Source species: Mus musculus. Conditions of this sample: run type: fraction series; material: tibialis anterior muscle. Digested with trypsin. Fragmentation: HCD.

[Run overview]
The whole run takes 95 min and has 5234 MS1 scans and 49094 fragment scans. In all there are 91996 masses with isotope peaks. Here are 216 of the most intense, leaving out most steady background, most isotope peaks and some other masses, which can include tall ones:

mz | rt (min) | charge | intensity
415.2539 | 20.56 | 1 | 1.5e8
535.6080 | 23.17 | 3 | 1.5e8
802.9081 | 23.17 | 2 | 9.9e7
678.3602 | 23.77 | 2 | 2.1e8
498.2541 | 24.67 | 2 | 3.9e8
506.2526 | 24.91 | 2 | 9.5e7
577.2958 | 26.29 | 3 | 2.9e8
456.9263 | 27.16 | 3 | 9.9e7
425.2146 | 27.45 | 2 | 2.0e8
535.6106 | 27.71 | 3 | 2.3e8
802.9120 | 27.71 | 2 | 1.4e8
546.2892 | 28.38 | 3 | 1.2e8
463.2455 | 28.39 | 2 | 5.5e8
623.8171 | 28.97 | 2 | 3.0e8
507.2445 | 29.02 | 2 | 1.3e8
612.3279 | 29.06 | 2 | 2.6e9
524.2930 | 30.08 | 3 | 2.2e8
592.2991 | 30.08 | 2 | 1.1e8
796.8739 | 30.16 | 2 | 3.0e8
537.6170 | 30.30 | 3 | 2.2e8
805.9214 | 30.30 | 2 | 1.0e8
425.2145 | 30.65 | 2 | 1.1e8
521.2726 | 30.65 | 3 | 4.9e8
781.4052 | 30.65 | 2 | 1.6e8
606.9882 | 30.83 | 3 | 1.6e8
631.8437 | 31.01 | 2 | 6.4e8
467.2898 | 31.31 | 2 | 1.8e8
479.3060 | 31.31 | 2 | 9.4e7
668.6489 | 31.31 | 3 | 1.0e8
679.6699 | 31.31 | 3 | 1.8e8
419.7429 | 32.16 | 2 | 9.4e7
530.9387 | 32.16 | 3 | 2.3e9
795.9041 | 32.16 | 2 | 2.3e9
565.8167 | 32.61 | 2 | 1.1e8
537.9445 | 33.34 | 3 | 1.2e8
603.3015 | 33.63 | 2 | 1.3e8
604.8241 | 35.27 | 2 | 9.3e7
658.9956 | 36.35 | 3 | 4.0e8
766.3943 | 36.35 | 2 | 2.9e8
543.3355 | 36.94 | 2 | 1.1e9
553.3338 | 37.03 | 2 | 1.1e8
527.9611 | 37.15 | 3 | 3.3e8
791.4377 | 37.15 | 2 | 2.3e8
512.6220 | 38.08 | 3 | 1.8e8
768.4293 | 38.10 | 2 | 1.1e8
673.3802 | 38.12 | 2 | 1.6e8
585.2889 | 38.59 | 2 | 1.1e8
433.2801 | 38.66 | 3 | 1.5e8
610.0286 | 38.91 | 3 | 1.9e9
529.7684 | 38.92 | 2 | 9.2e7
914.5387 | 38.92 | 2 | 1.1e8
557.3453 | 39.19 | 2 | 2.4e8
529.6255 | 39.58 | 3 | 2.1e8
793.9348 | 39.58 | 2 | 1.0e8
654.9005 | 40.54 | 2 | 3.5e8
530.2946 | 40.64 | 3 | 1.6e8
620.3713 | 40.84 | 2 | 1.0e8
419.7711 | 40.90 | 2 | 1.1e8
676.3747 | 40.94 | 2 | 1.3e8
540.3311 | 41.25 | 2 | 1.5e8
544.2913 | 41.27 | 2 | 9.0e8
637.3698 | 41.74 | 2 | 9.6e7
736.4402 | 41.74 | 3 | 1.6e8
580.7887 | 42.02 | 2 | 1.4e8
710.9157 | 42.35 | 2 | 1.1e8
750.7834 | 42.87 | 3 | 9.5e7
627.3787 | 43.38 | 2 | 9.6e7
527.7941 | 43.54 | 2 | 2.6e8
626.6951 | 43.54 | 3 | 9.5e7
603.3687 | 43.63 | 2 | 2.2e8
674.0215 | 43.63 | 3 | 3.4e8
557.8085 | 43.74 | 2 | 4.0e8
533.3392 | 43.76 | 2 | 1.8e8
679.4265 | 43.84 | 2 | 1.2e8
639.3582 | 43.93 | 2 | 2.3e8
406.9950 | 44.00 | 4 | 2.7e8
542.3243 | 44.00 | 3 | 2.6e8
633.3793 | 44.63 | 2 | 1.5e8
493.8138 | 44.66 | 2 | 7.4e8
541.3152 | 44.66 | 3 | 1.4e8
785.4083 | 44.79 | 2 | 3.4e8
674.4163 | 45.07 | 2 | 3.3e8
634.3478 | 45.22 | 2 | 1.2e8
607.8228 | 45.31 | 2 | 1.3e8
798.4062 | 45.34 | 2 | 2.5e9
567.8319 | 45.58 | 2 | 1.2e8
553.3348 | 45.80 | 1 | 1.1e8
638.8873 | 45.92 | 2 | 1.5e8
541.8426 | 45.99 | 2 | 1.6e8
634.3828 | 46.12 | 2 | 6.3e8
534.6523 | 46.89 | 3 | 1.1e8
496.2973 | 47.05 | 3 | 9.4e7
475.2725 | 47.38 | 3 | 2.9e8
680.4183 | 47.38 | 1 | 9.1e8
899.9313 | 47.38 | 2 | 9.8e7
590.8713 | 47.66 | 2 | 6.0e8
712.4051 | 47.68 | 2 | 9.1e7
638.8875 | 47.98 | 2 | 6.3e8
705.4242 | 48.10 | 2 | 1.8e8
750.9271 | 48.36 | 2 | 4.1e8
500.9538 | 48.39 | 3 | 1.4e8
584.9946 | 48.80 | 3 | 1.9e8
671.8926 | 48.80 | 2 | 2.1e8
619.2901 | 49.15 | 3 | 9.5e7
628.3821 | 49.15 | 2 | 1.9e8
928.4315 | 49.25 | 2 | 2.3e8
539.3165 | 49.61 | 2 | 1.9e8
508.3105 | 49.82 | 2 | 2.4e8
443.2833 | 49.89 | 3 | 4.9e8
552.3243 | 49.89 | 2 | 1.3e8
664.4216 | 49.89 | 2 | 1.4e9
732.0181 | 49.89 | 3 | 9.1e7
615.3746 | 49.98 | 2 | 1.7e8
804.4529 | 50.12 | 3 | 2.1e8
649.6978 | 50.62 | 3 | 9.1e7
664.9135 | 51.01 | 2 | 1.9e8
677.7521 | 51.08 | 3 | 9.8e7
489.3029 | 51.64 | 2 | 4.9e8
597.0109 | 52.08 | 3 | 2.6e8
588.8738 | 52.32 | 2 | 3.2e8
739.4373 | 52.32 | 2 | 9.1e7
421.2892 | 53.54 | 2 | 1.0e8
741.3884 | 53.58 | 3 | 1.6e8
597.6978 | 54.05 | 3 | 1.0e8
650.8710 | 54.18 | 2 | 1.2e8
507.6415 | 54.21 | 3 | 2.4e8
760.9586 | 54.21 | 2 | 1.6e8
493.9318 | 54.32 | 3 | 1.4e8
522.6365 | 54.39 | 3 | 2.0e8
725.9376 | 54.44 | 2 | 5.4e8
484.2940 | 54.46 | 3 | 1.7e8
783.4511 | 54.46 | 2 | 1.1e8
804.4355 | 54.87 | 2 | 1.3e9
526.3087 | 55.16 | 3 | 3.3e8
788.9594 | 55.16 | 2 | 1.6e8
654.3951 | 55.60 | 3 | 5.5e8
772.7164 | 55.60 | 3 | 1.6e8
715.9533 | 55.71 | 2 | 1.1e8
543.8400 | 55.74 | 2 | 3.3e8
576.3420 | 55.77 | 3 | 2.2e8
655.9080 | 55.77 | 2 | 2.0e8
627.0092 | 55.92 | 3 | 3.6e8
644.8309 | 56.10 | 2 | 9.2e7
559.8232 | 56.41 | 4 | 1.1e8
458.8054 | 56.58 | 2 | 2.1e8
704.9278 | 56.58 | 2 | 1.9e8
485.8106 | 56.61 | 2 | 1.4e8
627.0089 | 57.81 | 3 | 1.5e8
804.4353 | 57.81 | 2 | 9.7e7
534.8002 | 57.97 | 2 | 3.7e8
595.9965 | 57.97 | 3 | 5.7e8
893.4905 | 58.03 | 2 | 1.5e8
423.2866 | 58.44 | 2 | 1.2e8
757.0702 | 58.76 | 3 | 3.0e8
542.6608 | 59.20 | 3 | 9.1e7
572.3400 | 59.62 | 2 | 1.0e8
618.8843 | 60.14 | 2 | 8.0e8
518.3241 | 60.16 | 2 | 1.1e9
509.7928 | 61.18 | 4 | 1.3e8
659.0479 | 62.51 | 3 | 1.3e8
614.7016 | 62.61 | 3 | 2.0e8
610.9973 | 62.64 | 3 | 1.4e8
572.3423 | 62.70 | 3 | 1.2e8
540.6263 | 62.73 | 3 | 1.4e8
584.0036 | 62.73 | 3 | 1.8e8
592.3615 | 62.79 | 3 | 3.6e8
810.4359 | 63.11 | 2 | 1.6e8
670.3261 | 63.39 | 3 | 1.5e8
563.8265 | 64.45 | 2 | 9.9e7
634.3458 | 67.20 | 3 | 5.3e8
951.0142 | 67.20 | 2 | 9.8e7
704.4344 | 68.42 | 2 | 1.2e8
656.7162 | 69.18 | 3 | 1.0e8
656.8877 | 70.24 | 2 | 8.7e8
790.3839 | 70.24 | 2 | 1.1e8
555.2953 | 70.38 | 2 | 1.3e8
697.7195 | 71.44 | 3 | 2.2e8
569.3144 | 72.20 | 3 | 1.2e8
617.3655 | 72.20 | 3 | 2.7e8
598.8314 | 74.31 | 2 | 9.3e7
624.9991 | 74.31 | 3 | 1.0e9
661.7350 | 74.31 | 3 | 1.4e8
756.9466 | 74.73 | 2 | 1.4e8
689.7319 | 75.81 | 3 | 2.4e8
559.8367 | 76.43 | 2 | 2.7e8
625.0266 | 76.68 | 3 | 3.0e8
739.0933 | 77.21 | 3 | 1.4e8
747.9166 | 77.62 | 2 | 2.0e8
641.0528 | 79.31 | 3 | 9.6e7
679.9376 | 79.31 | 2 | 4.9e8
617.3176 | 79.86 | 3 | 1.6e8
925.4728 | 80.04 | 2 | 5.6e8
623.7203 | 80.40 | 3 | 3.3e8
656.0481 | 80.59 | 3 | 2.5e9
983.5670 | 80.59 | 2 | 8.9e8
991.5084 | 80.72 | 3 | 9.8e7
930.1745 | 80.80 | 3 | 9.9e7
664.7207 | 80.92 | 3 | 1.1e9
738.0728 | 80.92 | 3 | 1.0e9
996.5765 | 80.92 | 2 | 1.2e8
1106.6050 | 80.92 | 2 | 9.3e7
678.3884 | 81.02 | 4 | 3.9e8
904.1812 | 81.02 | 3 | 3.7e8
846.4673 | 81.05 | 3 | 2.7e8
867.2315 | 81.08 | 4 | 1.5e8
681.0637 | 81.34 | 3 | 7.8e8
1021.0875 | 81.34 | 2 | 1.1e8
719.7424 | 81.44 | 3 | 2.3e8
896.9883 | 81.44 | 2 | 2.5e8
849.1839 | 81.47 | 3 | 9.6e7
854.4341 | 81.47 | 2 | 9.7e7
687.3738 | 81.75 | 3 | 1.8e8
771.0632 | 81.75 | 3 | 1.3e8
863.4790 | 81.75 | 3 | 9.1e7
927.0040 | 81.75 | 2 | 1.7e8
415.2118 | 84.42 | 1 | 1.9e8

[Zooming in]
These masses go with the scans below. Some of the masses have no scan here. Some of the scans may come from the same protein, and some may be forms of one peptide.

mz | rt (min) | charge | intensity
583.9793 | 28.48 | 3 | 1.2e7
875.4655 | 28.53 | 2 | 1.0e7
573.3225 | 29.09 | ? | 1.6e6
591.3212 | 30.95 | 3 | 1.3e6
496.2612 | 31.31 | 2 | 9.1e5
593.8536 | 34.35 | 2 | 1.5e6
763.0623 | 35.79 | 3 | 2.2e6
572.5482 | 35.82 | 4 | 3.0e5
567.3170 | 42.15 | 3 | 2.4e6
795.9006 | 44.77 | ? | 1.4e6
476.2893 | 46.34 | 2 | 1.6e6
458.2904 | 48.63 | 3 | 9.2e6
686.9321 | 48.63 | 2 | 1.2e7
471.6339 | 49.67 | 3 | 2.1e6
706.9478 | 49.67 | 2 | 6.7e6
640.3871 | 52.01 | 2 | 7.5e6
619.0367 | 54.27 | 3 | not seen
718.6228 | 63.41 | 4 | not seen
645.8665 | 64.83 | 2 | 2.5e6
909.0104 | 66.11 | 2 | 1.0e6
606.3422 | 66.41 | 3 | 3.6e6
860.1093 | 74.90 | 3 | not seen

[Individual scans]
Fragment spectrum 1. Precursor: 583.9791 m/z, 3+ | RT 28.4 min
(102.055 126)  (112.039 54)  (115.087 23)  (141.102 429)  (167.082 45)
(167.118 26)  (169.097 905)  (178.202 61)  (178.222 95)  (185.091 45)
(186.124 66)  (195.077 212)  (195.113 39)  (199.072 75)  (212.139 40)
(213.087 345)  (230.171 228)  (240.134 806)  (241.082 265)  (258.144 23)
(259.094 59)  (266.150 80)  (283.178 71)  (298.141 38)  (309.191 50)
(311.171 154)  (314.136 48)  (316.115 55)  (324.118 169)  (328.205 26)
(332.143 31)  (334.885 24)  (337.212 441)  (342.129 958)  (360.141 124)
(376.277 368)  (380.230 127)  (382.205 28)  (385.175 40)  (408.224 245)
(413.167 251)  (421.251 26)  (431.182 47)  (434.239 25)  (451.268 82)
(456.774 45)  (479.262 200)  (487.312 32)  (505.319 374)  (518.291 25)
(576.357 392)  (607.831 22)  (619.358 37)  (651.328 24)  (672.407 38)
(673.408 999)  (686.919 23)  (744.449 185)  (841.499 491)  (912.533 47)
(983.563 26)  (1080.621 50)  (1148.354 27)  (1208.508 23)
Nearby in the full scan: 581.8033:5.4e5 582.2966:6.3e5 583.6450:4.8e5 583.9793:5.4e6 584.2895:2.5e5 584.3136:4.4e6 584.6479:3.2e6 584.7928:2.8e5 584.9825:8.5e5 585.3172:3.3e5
Peak assignments: 102.055 a1, 141.102 int AP-CO, 169.097 int AP, 230.171 whole tag, 240.134 int APA, 241.082 b2-H2O, 259.094 b2, 266.150 int PAP, 298.141 int PAE, 311.171 int APAA, 328.205 y4-H2O^2, 332.143 a3, 337.212 y4^2, 342.129 b3-H2O, 360.141 b3, 376.277 y1, 408.224 int PAAPA, 413.167 b4-H2O, 421.251 y6^2, 431.182 b4, 456.774 y7^2, 479.262 int PAAPAA, 487.312 y2-H2O, 505.319 y2, 576.357 y3, 673.408 y4, 744.449 y5, 841.499 y6, 912.533 y7, 983.563 y8, 1080.621 y9
Top candidate: [Acetyl]-SETAPAAPAAPAPAEK[TMT6plex], probability 99%

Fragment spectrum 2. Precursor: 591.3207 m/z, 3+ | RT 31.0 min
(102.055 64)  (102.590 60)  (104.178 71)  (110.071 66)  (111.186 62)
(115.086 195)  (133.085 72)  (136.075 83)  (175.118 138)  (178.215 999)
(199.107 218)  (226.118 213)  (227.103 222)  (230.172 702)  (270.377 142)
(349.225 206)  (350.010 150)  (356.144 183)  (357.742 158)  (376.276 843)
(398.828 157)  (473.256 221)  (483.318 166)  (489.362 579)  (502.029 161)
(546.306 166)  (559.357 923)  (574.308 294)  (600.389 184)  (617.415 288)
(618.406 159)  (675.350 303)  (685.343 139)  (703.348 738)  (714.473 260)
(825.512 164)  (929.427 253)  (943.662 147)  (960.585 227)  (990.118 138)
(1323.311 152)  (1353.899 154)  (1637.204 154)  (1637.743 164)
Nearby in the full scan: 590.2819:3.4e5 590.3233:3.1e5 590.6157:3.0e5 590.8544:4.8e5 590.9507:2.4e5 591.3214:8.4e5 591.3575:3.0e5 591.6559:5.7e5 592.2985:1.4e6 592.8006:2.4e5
Peak assignments: 102.055 Imm-E, 199.107 int EP-CO, 226.118 int PQ, 227.103 int EP, 230.172 whole tag, 349.225 y4-NH3^2, 356.144 int EPE, 357.742 y4^2, 376.276 y1, 473.256 b2, 489.362 y2, 546.306 a3, 574.308 b3, 600.389 y3-NH3, 617.415 y3, 675.350 a4, 685.343 b4-H2O, 703.348 b4, 714.473 y4, 825.512 y5-H2O
Top candidate: [TMT6plex]-ENTEPEEPQLK[TMT6plex], probability 99%

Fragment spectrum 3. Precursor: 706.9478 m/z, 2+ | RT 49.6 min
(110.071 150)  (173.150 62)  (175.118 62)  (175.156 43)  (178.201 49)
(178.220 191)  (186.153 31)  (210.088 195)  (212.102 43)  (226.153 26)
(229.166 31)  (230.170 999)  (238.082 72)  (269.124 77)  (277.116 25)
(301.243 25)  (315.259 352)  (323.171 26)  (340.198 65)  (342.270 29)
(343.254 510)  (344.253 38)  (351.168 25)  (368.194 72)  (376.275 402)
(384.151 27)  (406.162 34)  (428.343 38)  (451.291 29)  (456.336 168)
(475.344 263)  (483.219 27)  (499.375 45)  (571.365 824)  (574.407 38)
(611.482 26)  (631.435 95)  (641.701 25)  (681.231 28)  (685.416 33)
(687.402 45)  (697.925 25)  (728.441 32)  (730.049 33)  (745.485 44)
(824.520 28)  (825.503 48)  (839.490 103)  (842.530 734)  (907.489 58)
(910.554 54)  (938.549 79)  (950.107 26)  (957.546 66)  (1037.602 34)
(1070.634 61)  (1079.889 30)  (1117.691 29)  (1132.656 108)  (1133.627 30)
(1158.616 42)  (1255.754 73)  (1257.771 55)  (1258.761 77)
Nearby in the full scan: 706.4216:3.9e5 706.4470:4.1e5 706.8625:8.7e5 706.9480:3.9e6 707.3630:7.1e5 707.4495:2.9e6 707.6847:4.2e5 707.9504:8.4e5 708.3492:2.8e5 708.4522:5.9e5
Peak assignments: 212.102 int PN, 230.170 whole tag, 269.124 int PNG, 315.259 a1, 343.254 b1, 368.194 int PNGV, 376.275 y1, 384.151 int DPNG, 428.343 a2, 456.336 b2, 475.344 y2, 571.365 b3, 574.407 y3, 631.435 y4, 728.441 y5-NH3, 745.485 y5, 825.503 y6-NH3, 839.490 b6, 842.530 y6, 910.554 a7, 938.549 b7, 957.546 y7, 1037.602 b8, 1070.634 y8
Top candidate: [TMT6plex]-IIDPNGVVK[TMT6plex], probability 99%

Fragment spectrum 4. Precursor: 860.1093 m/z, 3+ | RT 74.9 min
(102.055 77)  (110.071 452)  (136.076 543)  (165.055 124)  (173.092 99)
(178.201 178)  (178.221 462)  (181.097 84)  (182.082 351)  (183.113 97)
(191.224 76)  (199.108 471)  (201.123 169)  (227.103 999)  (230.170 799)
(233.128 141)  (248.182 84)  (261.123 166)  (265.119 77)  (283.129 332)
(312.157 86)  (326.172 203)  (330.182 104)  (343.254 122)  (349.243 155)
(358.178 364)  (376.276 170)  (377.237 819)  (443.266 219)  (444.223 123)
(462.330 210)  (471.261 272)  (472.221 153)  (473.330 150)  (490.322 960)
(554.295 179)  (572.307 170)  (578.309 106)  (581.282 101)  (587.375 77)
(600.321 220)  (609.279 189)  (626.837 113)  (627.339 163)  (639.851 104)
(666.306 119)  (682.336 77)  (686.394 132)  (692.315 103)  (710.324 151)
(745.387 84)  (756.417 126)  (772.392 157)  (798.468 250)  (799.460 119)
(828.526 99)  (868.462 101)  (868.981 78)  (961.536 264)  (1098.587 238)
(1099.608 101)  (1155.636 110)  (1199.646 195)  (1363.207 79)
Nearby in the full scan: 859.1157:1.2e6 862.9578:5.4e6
Peak assignments: 102.055 Imm-E, 110.071 Imm-H, 136.076 Imm-Y, 182.082 y1, 230.170 whole tag, 265.119 y2-H2O, 283.129 y2, 326.172 int PEV, 349.243 a1, 358.178 int PPY, 377.237 b1, 462.330 a2, 471.261 int PPYL, 472.221 int PPNY, 490.322 b2, 572.307 int PPYLT, 587.375 b3, 600.321 b8^2, 609.279 int PPNYH, 639.851 b9-H2O^2, 710.324 int PPNYHT, 798.468 b5, 961.536 b6, 1098.587 b7, 1199.646 b8
Top candidate: [TMT6plex]-FIPPNYHTPPYLTAEPEVTY, probability 90%

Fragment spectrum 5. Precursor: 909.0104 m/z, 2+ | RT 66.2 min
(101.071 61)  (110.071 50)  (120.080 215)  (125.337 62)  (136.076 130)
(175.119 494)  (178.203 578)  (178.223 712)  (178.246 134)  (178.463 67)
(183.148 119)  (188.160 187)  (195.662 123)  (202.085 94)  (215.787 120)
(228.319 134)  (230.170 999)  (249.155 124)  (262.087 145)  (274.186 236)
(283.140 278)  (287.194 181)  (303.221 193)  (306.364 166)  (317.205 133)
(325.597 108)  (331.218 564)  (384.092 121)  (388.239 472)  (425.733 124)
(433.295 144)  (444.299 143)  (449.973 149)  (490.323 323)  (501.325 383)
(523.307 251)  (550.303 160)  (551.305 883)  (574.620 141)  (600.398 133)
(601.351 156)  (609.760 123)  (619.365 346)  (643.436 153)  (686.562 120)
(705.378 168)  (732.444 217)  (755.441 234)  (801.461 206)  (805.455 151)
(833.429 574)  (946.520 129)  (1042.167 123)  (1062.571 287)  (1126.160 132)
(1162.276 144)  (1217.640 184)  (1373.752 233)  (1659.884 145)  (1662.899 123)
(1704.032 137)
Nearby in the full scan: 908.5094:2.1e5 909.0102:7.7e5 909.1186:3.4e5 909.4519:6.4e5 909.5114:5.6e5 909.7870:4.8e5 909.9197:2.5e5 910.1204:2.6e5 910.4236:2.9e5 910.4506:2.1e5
Peak assignments: 101.071 Imm-Q, 120.080 Imm-F, 175.119 y1, 230.170 whole tag, 303.221 a1, 331.218 b1, 444.299 b2, 501.325 b3, 600.398 b4, 755.441 y6, 801.461 b6, 1062.571 b8, 1217.640 y10
Top candidate: [TMT6plex]-TIGVSNFNPLQIER, probability 99%
Further peaks fit a co-eluting peptide: [TMT6plex]-SAYPGQITSNM[Oxidation]FC[Carbamidomethyl]AGYLEGGK[TMT6plex], charge 3, m/z 909.12; its peaks: 388.239 b2, 433.295 y2, 490.323 y3, 551.305 b3, 619.365 y4, 705.378 b5, 732.444 y5, 946.520 b7

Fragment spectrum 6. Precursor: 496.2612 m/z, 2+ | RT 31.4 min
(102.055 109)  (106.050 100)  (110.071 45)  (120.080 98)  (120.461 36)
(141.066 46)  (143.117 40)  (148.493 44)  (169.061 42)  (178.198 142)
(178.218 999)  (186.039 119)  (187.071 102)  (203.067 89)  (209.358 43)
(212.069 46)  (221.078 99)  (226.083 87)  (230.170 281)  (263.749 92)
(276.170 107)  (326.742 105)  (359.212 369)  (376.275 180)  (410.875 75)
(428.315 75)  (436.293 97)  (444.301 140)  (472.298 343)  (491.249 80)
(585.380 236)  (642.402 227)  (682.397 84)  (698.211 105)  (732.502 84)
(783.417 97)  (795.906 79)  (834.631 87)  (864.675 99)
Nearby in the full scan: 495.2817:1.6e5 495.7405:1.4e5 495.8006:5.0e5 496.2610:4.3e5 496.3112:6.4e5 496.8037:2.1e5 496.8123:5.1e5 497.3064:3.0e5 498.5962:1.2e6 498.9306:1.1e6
Peak assignments: 102.055 Imm-E, 106.050 y1, 203.067 y2-H2O, 221.078 y2, 230.170 whole tag, 359.212 b1, 444.301 a2, 472.298 b2, 585.380 b3, 642.402 b4
Top candidate: [TMT6plex]-EILGEDS, probability 99%

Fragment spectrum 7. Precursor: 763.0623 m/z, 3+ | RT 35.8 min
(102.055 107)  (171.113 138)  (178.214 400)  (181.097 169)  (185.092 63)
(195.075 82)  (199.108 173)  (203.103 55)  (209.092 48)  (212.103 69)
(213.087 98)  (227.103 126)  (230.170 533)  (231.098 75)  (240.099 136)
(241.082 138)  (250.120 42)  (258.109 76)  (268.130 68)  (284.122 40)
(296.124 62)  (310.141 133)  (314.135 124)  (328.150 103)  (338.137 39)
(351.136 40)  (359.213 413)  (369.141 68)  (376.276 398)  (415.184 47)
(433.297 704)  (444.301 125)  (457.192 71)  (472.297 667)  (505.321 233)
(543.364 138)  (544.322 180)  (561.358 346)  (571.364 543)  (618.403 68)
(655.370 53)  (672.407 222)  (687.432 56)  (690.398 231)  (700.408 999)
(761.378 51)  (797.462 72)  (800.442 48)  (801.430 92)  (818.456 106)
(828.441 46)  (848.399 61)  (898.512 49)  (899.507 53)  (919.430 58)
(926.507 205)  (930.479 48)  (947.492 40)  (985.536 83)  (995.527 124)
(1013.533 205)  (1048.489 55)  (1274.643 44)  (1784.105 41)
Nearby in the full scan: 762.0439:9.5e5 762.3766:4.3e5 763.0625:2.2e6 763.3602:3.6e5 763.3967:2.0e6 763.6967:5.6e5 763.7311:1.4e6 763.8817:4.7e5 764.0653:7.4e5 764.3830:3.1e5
Peak assignments: 102.055 Imm-E, 171.113 int PT-CO, 181.097 int PT-H2O, 185.092 int SP, 199.108 int PT, 203.103 int TE-CO, 209.092 int EP-H2O, 213.087 int TE-H2O, 227.103 int EP, 230.170 whole tag, 231.098 int TE, 240.099 int EQ-H2O, 258.109 int EQ, 296.124 int PES-H2O, 310.141 int PTE-H2O, 314.135 int PES, 328.150 int PTE, 359.213 b1, 376.276 y1, 415.184 int ESPT, 433.297 y2, 444.301 a2, 457.192 int PTEE, 472.297 b2, 561.358 y3, 571.364 b3, 690.398 y4, 700.408 b4, 797.462 b5, 800.442 y5-H2O, 801.430 y5-NH3, 818.456 y5, 898.512 a6, 926.507 b6, 930.479 y6-NH3, 947.492 y6, 985.536 a7, 995.527 b7-H2O, 1013.533 b7, 1274.643 y9
Top candidate: [TMT6plex]-ELVEPESPTEEQEQGK[TMT6plex], probability 99%

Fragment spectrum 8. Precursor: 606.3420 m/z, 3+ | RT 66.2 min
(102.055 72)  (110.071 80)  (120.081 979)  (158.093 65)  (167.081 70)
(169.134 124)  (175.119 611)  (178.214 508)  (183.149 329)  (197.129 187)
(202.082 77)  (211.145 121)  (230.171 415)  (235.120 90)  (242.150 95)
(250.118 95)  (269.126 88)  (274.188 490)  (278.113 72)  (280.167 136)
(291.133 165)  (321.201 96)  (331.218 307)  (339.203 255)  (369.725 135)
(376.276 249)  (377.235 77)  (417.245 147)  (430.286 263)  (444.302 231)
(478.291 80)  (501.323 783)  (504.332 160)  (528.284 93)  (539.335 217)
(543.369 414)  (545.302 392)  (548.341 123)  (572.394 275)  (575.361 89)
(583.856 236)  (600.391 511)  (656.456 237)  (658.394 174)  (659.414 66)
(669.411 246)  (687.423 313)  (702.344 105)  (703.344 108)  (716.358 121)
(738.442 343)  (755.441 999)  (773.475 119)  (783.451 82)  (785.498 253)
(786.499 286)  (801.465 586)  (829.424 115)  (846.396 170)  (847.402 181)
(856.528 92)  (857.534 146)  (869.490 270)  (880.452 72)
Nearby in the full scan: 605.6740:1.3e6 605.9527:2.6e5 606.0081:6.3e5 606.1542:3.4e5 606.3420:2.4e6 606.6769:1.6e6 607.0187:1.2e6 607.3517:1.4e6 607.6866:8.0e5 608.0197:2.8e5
The same neutral mass as scan 5, at another charge and at about the same time. The peaks in common include that scan's b1, b2, b3, b4, b6, y1 and y6.
Peak assignments: 102.055 Imm-E, 120.081 Imm-F, 158.093 y1-NH3, 175.119 y1, 183.149 int PL-CO, 202.082 int SN, 211.145 int PL, 230.171 whole tag, 242.150 int LQ, 331.218 b1, 339.203 int PLQ, 417.245 y3, 444.302 b2, 501.323 b3, 545.302 y4, 572.394 a4, 600.391 b4, 658.394 y5, 669.411 b5-H2O, 687.423 b5, 755.441 y6, 773.475 a6, 783.451 b6-H2O, 801.465 b6, 869.490 y7
Top candidate: [TMT6plex]-TIGVSNFNPLQIER, probability 99%
Further peaks fit a co-eluting peptide: [TMT6plex]-TVLLEALGSPSEDVR, charge 3, m/z 605.67; its peaks: 274.188 y2, 430.286 b2, 543.369 b3, 656.456 b4, 702.344 y6, 785.498 b5, 846.396 y8, 856.528 b6

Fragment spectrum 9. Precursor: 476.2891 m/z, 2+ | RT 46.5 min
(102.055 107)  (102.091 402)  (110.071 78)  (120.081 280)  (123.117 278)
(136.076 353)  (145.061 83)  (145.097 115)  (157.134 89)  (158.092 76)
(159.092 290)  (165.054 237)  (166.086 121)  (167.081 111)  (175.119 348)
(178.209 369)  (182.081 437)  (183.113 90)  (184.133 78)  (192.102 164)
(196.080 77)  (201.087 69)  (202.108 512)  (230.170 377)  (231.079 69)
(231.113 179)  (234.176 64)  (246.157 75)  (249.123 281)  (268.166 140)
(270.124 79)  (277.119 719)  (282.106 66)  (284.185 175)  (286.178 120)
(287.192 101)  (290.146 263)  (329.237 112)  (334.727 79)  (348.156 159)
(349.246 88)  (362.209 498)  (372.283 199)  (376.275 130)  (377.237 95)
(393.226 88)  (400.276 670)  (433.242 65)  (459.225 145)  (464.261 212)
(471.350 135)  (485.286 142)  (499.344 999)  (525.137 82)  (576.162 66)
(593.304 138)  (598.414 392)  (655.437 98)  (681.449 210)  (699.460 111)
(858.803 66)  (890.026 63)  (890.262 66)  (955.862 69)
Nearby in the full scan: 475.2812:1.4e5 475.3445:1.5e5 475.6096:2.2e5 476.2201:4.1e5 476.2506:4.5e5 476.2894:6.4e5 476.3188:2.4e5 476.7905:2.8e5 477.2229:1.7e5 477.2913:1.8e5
Peak assignments: 136.076 Imm-Y, 182.081 y1, 230.170 whole tag, 287.192 b1, 372.283 a2, 400.276 b2, 471.350 a3, 499.344 b3, 598.414 b4, 681.449 b5-H2O, 699.460 b5
Top candidate: [TMT6plex]-GIVVTAY, probability 98%

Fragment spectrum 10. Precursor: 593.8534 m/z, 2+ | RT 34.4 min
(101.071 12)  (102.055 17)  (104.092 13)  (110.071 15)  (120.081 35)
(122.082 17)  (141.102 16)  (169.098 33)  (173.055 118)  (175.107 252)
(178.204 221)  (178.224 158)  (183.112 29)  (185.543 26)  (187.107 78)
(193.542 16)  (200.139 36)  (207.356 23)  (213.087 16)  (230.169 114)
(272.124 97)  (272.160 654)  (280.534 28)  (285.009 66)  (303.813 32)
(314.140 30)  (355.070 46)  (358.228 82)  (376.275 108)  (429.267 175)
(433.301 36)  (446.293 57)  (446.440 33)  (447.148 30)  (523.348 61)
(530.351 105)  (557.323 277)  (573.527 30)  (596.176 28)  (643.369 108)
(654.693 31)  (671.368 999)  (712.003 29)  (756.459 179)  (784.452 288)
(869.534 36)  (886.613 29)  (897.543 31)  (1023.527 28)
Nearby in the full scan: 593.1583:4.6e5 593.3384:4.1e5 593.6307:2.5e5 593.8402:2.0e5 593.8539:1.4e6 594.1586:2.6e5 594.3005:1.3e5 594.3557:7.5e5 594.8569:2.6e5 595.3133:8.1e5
Peak assignments: 101.071 Imm-Q, 230.169 whole tag, 358.228 b1, 429.267 b2, 557.323 b3, 643.369 a4, 671.368 b4, 756.459 a5, 784.452 b5
Top candidate: [TMT6plex]-QAQNIVTLA, probability 90%

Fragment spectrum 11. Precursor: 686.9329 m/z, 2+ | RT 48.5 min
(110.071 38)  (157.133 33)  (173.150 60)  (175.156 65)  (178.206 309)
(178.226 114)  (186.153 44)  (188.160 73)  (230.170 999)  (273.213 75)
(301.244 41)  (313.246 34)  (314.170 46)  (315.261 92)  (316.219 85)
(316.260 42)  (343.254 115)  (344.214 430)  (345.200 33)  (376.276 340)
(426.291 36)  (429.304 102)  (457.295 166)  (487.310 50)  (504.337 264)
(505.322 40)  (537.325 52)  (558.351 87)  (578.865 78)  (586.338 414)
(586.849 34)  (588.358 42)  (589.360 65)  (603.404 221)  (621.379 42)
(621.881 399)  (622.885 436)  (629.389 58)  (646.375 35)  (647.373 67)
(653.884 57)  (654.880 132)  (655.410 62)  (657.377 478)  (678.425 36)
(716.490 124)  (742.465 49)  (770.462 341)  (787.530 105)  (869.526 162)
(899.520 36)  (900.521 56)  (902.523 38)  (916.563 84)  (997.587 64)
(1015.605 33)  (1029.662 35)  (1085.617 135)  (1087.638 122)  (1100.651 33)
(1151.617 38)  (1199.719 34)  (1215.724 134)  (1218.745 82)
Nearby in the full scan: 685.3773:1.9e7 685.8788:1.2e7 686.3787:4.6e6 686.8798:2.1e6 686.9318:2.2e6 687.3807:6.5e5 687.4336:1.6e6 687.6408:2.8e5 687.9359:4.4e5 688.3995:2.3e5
Peak assignments: 230.170 whole tag, 314.170 int LEA, 316.219 a1, 344.214 b1, 376.276 y1, 429.304 a2, 457.295 b2, 487.310 y2-NH3, 504.337 y2, 558.351 a3, 586.338 b3, 603.404 y3, 657.377 b4, 678.425 precursor-NH3^2, 716.490 y4, 742.465 a5, 770.462 b5, 787.530 y5, 869.526 b6, 916.563 y6, 997.587 b7, 1029.662 y7
Top candidate: [TMT6plex]-NLEAIVQK[TMT6plex], probability 99%

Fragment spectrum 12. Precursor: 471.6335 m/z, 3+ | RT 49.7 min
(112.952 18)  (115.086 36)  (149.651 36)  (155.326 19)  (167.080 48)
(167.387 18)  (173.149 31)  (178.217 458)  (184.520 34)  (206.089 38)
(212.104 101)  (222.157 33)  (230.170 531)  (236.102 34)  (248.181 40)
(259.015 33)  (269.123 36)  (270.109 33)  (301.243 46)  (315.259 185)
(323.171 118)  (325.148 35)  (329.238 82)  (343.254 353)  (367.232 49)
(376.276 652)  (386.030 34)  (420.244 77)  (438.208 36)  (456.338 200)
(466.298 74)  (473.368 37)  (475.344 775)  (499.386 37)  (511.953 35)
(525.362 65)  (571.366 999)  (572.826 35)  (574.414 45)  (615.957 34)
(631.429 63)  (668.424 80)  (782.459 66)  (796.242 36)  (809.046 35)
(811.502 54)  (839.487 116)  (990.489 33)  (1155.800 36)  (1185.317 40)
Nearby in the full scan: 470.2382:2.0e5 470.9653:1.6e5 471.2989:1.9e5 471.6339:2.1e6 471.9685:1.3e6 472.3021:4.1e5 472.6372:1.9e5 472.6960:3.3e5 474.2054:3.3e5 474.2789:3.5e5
Same neutral mass as scan 3, at another charge and at about the same time. Recurring here: that scan's b1, b2, b3, b6, y1, y2, y3 and y4.
Peak assignments: 212.104 int PN, 230.170 whole tag, 269.123 int PNG, 315.259 a1, 343.254 b1, 376.276 y1, 456.338 b2, 475.344 y2, 571.366 b3, 574.414 y3, 631.429 y4, 668.424 b4, 782.459 b5, 839.487 b6
Top candidate: [TMT6plex]-IIDPNGVVK[TMT6plex], probability 99%

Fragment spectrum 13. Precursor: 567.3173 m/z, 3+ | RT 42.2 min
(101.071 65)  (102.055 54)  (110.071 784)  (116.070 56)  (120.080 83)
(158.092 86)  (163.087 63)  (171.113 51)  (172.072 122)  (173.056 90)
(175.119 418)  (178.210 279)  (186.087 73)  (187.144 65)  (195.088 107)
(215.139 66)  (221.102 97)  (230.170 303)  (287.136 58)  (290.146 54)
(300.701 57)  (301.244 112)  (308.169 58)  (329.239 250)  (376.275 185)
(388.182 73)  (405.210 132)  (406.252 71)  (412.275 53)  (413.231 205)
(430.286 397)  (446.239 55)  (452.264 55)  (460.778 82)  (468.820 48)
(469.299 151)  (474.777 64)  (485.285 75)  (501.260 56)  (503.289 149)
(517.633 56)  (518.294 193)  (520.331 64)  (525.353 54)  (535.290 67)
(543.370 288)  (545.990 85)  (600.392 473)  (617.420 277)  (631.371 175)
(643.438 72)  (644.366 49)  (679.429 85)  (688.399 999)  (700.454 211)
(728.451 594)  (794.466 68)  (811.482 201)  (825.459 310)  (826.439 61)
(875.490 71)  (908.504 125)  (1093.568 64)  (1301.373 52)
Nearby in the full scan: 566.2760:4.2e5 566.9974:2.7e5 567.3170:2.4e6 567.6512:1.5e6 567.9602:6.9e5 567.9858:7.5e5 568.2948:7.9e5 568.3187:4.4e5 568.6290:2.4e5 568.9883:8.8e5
Peak assignments: 101.071 Imm-Q, 102.055 Imm-E, 110.071 Imm-H, 158.092 y1-NH3, 171.113 int LG, 175.119 y1, 186.087 int GQ, 187.144 int TL-CO, 195.088 int HG, 215.139 int TL, 230.170 whole tag, 287.136 y2-NH3, 301.244 a1, 308.169 int HGL, 329.239 b1, 388.182 y3-NH3, 405.210 y3, 412.275 b2-H2O, 413.231 y7^2, 430.286 b2, 518.294 y4, 535.290 b8^2, 543.370 b3, 600.392 b4, 688.399 y6, 700.454 a5, 728.451 b5, 811.482 b6-CH4SO, 825.459 y7, 875.490 b6, 1093.568 y10-CH4SO
Top candidate: [TMT6plex]-VTLGQM[Oxidation]HGLLTER, probability 99%

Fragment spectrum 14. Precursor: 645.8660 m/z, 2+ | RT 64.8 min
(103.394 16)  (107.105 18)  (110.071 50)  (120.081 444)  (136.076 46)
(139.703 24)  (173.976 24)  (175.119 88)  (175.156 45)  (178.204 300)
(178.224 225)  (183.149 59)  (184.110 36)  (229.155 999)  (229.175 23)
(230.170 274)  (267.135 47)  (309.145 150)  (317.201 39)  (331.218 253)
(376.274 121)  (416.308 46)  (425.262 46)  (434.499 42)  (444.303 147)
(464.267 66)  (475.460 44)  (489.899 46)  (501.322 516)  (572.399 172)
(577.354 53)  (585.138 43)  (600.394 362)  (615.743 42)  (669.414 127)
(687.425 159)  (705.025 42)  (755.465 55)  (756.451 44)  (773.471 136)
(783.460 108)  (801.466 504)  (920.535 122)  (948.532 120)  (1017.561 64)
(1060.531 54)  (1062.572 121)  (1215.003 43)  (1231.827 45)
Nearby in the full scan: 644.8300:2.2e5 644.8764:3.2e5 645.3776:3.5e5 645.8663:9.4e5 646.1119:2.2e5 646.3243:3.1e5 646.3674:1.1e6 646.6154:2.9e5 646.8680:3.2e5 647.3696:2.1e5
Relative to scan 8, this peptide measures about 526.29 Da lighter. Shared peaks include scan 8's b1, b2, b3, b4, b5 and b6. Shifted by that mass: that scan's y6 to 229.155 (y2 here).
Peak assignments: 120.081 Imm-F, 229.155 y2, 230.170 whole tag, 331.218 b1, 416.308 a2, 444.303 b2, 501.322 b3, 572.399 a4, 600.394 b4, 669.414 b5-H2O, 687.425 b5, 773.471 a6, 783.460 b6-H2O, 801.466 b6, 920.535 a7, 948.532 b7, 1062.572 b8
Top candidate: [TMT6plex]-TIGVSNFNPL, probability 99%

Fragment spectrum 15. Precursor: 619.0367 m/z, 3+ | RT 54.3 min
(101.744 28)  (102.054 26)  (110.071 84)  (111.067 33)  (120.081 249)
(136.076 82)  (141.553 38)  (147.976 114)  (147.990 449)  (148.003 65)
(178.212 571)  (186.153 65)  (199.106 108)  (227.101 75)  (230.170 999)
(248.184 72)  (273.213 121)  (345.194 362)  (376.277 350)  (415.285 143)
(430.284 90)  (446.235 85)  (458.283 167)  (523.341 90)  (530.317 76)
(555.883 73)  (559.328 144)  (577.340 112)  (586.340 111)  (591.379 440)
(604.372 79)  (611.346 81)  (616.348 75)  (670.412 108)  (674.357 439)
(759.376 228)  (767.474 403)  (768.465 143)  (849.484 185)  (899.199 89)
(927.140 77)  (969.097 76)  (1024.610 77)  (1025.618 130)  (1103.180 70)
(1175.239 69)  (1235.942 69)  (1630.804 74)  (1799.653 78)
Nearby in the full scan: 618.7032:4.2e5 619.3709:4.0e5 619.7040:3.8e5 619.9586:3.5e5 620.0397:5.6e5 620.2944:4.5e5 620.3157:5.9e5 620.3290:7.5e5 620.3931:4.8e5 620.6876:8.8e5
Peak assignments: 120.081 Imm-F, 230.170 whole tag, 345.194 b1, 376.277 y1, 430.284 a2, 458.283 b2, 523.341 y2, 530.317 int N[Deamidated]GK[TMT6plex], 559.328 b3, 591.379 y6^2, 670.412 y3, 674.357 b4, 767.474 y4
Top candidate: [TMT6plex]-DITN[Deamidated]GK[TMT6plex]PFFK[TMT6plex], probability 90%

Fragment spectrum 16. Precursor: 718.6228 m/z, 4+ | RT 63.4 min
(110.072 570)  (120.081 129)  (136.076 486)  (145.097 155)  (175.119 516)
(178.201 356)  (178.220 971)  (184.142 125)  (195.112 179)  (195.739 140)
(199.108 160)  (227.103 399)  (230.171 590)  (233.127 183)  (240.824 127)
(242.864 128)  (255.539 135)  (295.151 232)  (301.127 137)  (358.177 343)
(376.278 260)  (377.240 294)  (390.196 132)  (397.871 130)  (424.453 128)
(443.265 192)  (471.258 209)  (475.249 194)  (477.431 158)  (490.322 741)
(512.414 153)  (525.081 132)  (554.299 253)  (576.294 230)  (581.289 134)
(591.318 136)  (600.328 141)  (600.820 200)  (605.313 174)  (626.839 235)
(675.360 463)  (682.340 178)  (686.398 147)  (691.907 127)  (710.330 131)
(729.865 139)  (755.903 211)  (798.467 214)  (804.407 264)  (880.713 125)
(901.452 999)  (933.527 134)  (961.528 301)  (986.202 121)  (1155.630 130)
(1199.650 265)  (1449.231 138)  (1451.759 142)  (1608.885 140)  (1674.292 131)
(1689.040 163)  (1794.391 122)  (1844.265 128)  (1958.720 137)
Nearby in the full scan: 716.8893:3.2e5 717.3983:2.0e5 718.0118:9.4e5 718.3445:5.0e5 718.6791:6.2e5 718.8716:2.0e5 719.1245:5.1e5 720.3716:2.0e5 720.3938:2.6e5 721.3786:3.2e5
Relative to scan 4, this peptide measures about 293.16 Da heavier. The peaks in common include that scan's b1, b2, b5, b6, b8 and b8^2. Shifted by that mass: scan 4's y1 to 475.249 (y3 here), y2 to 576.294 (y4 here).
Peak assignments: 110.072 Imm-H, 120.081 Imm-F, 136.076 Imm-Y, 175.119 y1, 195.112 int PP, 199.108 int TP, 227.103 int EP, 230.171 whole tag, 295.151 y2-NH3, 358.177 int PPY, 377.240 b1, 475.249 y3, 490.322 b2, 576.294 y4, 591.318 b8-H2O^2, 600.328 b8^2, 675.360 y5, 710.330 int PPNYHT, 798.467 b5, 804.407 y6, 901.452 y7, 961.528 b6, 1199.650 b8
Top candidate: [TMT6plex]-FIPPNYHTPPYLTAEPEVTYHR, probability 99%

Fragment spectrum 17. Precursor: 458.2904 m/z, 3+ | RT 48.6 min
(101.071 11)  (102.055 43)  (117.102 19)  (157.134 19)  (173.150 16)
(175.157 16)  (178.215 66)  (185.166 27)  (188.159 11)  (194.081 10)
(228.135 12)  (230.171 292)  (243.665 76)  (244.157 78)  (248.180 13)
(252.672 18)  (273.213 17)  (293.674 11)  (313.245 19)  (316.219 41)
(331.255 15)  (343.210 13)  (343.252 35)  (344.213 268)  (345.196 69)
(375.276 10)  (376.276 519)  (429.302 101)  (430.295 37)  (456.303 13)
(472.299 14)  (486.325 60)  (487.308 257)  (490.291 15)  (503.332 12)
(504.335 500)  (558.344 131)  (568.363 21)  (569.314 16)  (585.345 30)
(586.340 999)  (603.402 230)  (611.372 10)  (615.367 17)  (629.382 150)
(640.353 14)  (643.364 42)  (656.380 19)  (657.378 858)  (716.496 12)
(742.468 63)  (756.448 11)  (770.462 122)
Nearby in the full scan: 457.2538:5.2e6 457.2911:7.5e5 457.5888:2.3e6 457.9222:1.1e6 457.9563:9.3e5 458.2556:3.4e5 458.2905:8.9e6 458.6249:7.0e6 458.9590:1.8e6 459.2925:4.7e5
The same neutral mass as scan 11, at another charge and at about the same time. Recurring here: that scan's b1, b3, b4, b5, y1, y2 and y3.
Peak assignments: 101.071 Imm-Q, 102.055 Imm-E, 228.135 int VQ, 230.171 whole tag, 244.157 y2-NH3^2, 252.672 y2^2, 316.219 a1, 344.213 b1, 376.276 y1, 429.302 a2, 486.325 y2-H2O, 487.308 y2-NH3, 504.335 y2, 558.344 a3, 569.314 b3-NH3, 586.340 b3, 603.402 y3, 629.382 a4, 640.353 b4-NH3, 657.378 b4, 742.468 a5, 770.462 b5
Top candidate: [TMT6plex]-NLEAIVQK[TMT6plex], probability 99%

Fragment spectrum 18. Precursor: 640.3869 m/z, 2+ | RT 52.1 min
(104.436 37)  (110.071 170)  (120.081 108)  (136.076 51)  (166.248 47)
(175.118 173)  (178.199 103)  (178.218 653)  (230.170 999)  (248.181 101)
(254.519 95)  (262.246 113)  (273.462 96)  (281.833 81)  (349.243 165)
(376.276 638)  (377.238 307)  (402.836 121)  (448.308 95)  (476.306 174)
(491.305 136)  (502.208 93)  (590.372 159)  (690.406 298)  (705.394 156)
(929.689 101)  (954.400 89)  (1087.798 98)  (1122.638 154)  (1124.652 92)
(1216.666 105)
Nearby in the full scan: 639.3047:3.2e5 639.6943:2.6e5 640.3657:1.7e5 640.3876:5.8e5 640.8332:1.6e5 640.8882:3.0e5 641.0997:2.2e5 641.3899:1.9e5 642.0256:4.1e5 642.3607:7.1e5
Peak assignments: 120.081 Imm-F, 230.170 whole tag, 349.243 a1, 376.276 y1, 377.238 b1, 448.308 a2, 476.306 b2, 491.305 y2, 590.372 y3, 690.406 b4, 705.394 y4
Top candidate: [TMT6plex]-FVVDVDK[TMT6plex], probability 99%

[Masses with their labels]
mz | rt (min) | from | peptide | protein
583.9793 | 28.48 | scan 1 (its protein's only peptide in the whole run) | [Acetyl]-SETAPAAPAAPAPAEK[TMT6plex] | H1-4 (rests on one peptide)
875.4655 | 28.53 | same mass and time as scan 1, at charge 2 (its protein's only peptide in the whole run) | [Acetyl]-SETAPAAPAAPAPAEK[TMT6plex] | H1-4 (rests on one peptide)
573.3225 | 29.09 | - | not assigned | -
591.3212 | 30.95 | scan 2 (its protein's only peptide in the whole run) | [TMT6plex]-ENTEPEEPQLK[TMT6plex] | Fgf13 (or a close relative) (rests on one peptide)
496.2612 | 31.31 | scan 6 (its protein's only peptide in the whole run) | [TMT6plex]-EILGEDS | Map2k3 (rests on one peptide)
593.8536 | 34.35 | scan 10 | [TMT6plex]-QAQNIVTLA | Clybl
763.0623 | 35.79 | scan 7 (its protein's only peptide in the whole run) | [TMT6plex]-ELVEPESPTEEQEQGK[TMT6plex] | Smtnl1 (rests on one peptide)
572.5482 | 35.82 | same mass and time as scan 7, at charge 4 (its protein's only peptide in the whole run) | [TMT6plex]-ELVEPESPTEEQEQGK[TMT6plex] | Smtnl1 (rests on one peptide)
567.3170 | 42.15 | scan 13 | [TMT6plex]-VTLGQM[Oxidation]HGLLTER | Pdp1
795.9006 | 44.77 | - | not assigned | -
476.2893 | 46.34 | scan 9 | [TMT6plex]-GIVVTAY | Akr1b1
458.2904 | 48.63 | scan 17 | [TMT6plex]-NLEAIVQK[TMT6plex] | Me1
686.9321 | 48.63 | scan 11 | [TMT6plex]-NLEAIVQK[TMT6plex] | Me1
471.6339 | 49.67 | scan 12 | [TMT6plex]-IIDPNGVVK[TMT6plex] | Prdx3
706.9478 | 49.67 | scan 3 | [TMT6plex]-IIDPNGVVK[TMT6plex] | Prdx3
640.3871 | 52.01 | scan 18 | [TMT6plex]-FVVDVDK[TMT6plex] | Psmc5
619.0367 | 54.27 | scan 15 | [TMT6plex]-DITN[Deamidated]GK[TMT6plex]PFFK[TMT6plex] | Fbn1
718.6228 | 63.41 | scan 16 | [TMT6plex]-FIPPNYHTPPYLTAEPEVTYHR | Pdp1
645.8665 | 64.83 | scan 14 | [TMT6plex]-TIGVSNFNPL | Akr1b1
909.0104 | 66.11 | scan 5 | [TMT6plex]-TIGVSNFNPLQIER | Akr1b1
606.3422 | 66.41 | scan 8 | [TMT6plex]-TIGVSNFNPLQIER | Akr1b1
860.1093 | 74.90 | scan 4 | [TMT6plex]-FIPPNYHTPPYLTAEPEVTY | Pdp1

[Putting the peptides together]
- Scans 4, 13 and 16: 3 peptides of [Pyruvate dehydrogenase [acetyl-transferring]]-phosphatase 1, mitochondrial (Pdp1, Q3UV70). These scans cover residues 384-405 and 453-465 of its 538 residues.
- Scans 5, 8, 9 and 14: 3 peptides of Aldo-keto reductase family 1 member B1 (Akr1b1, P45376). These scans cover residues 156-169 and 204-210 of its 316 residues.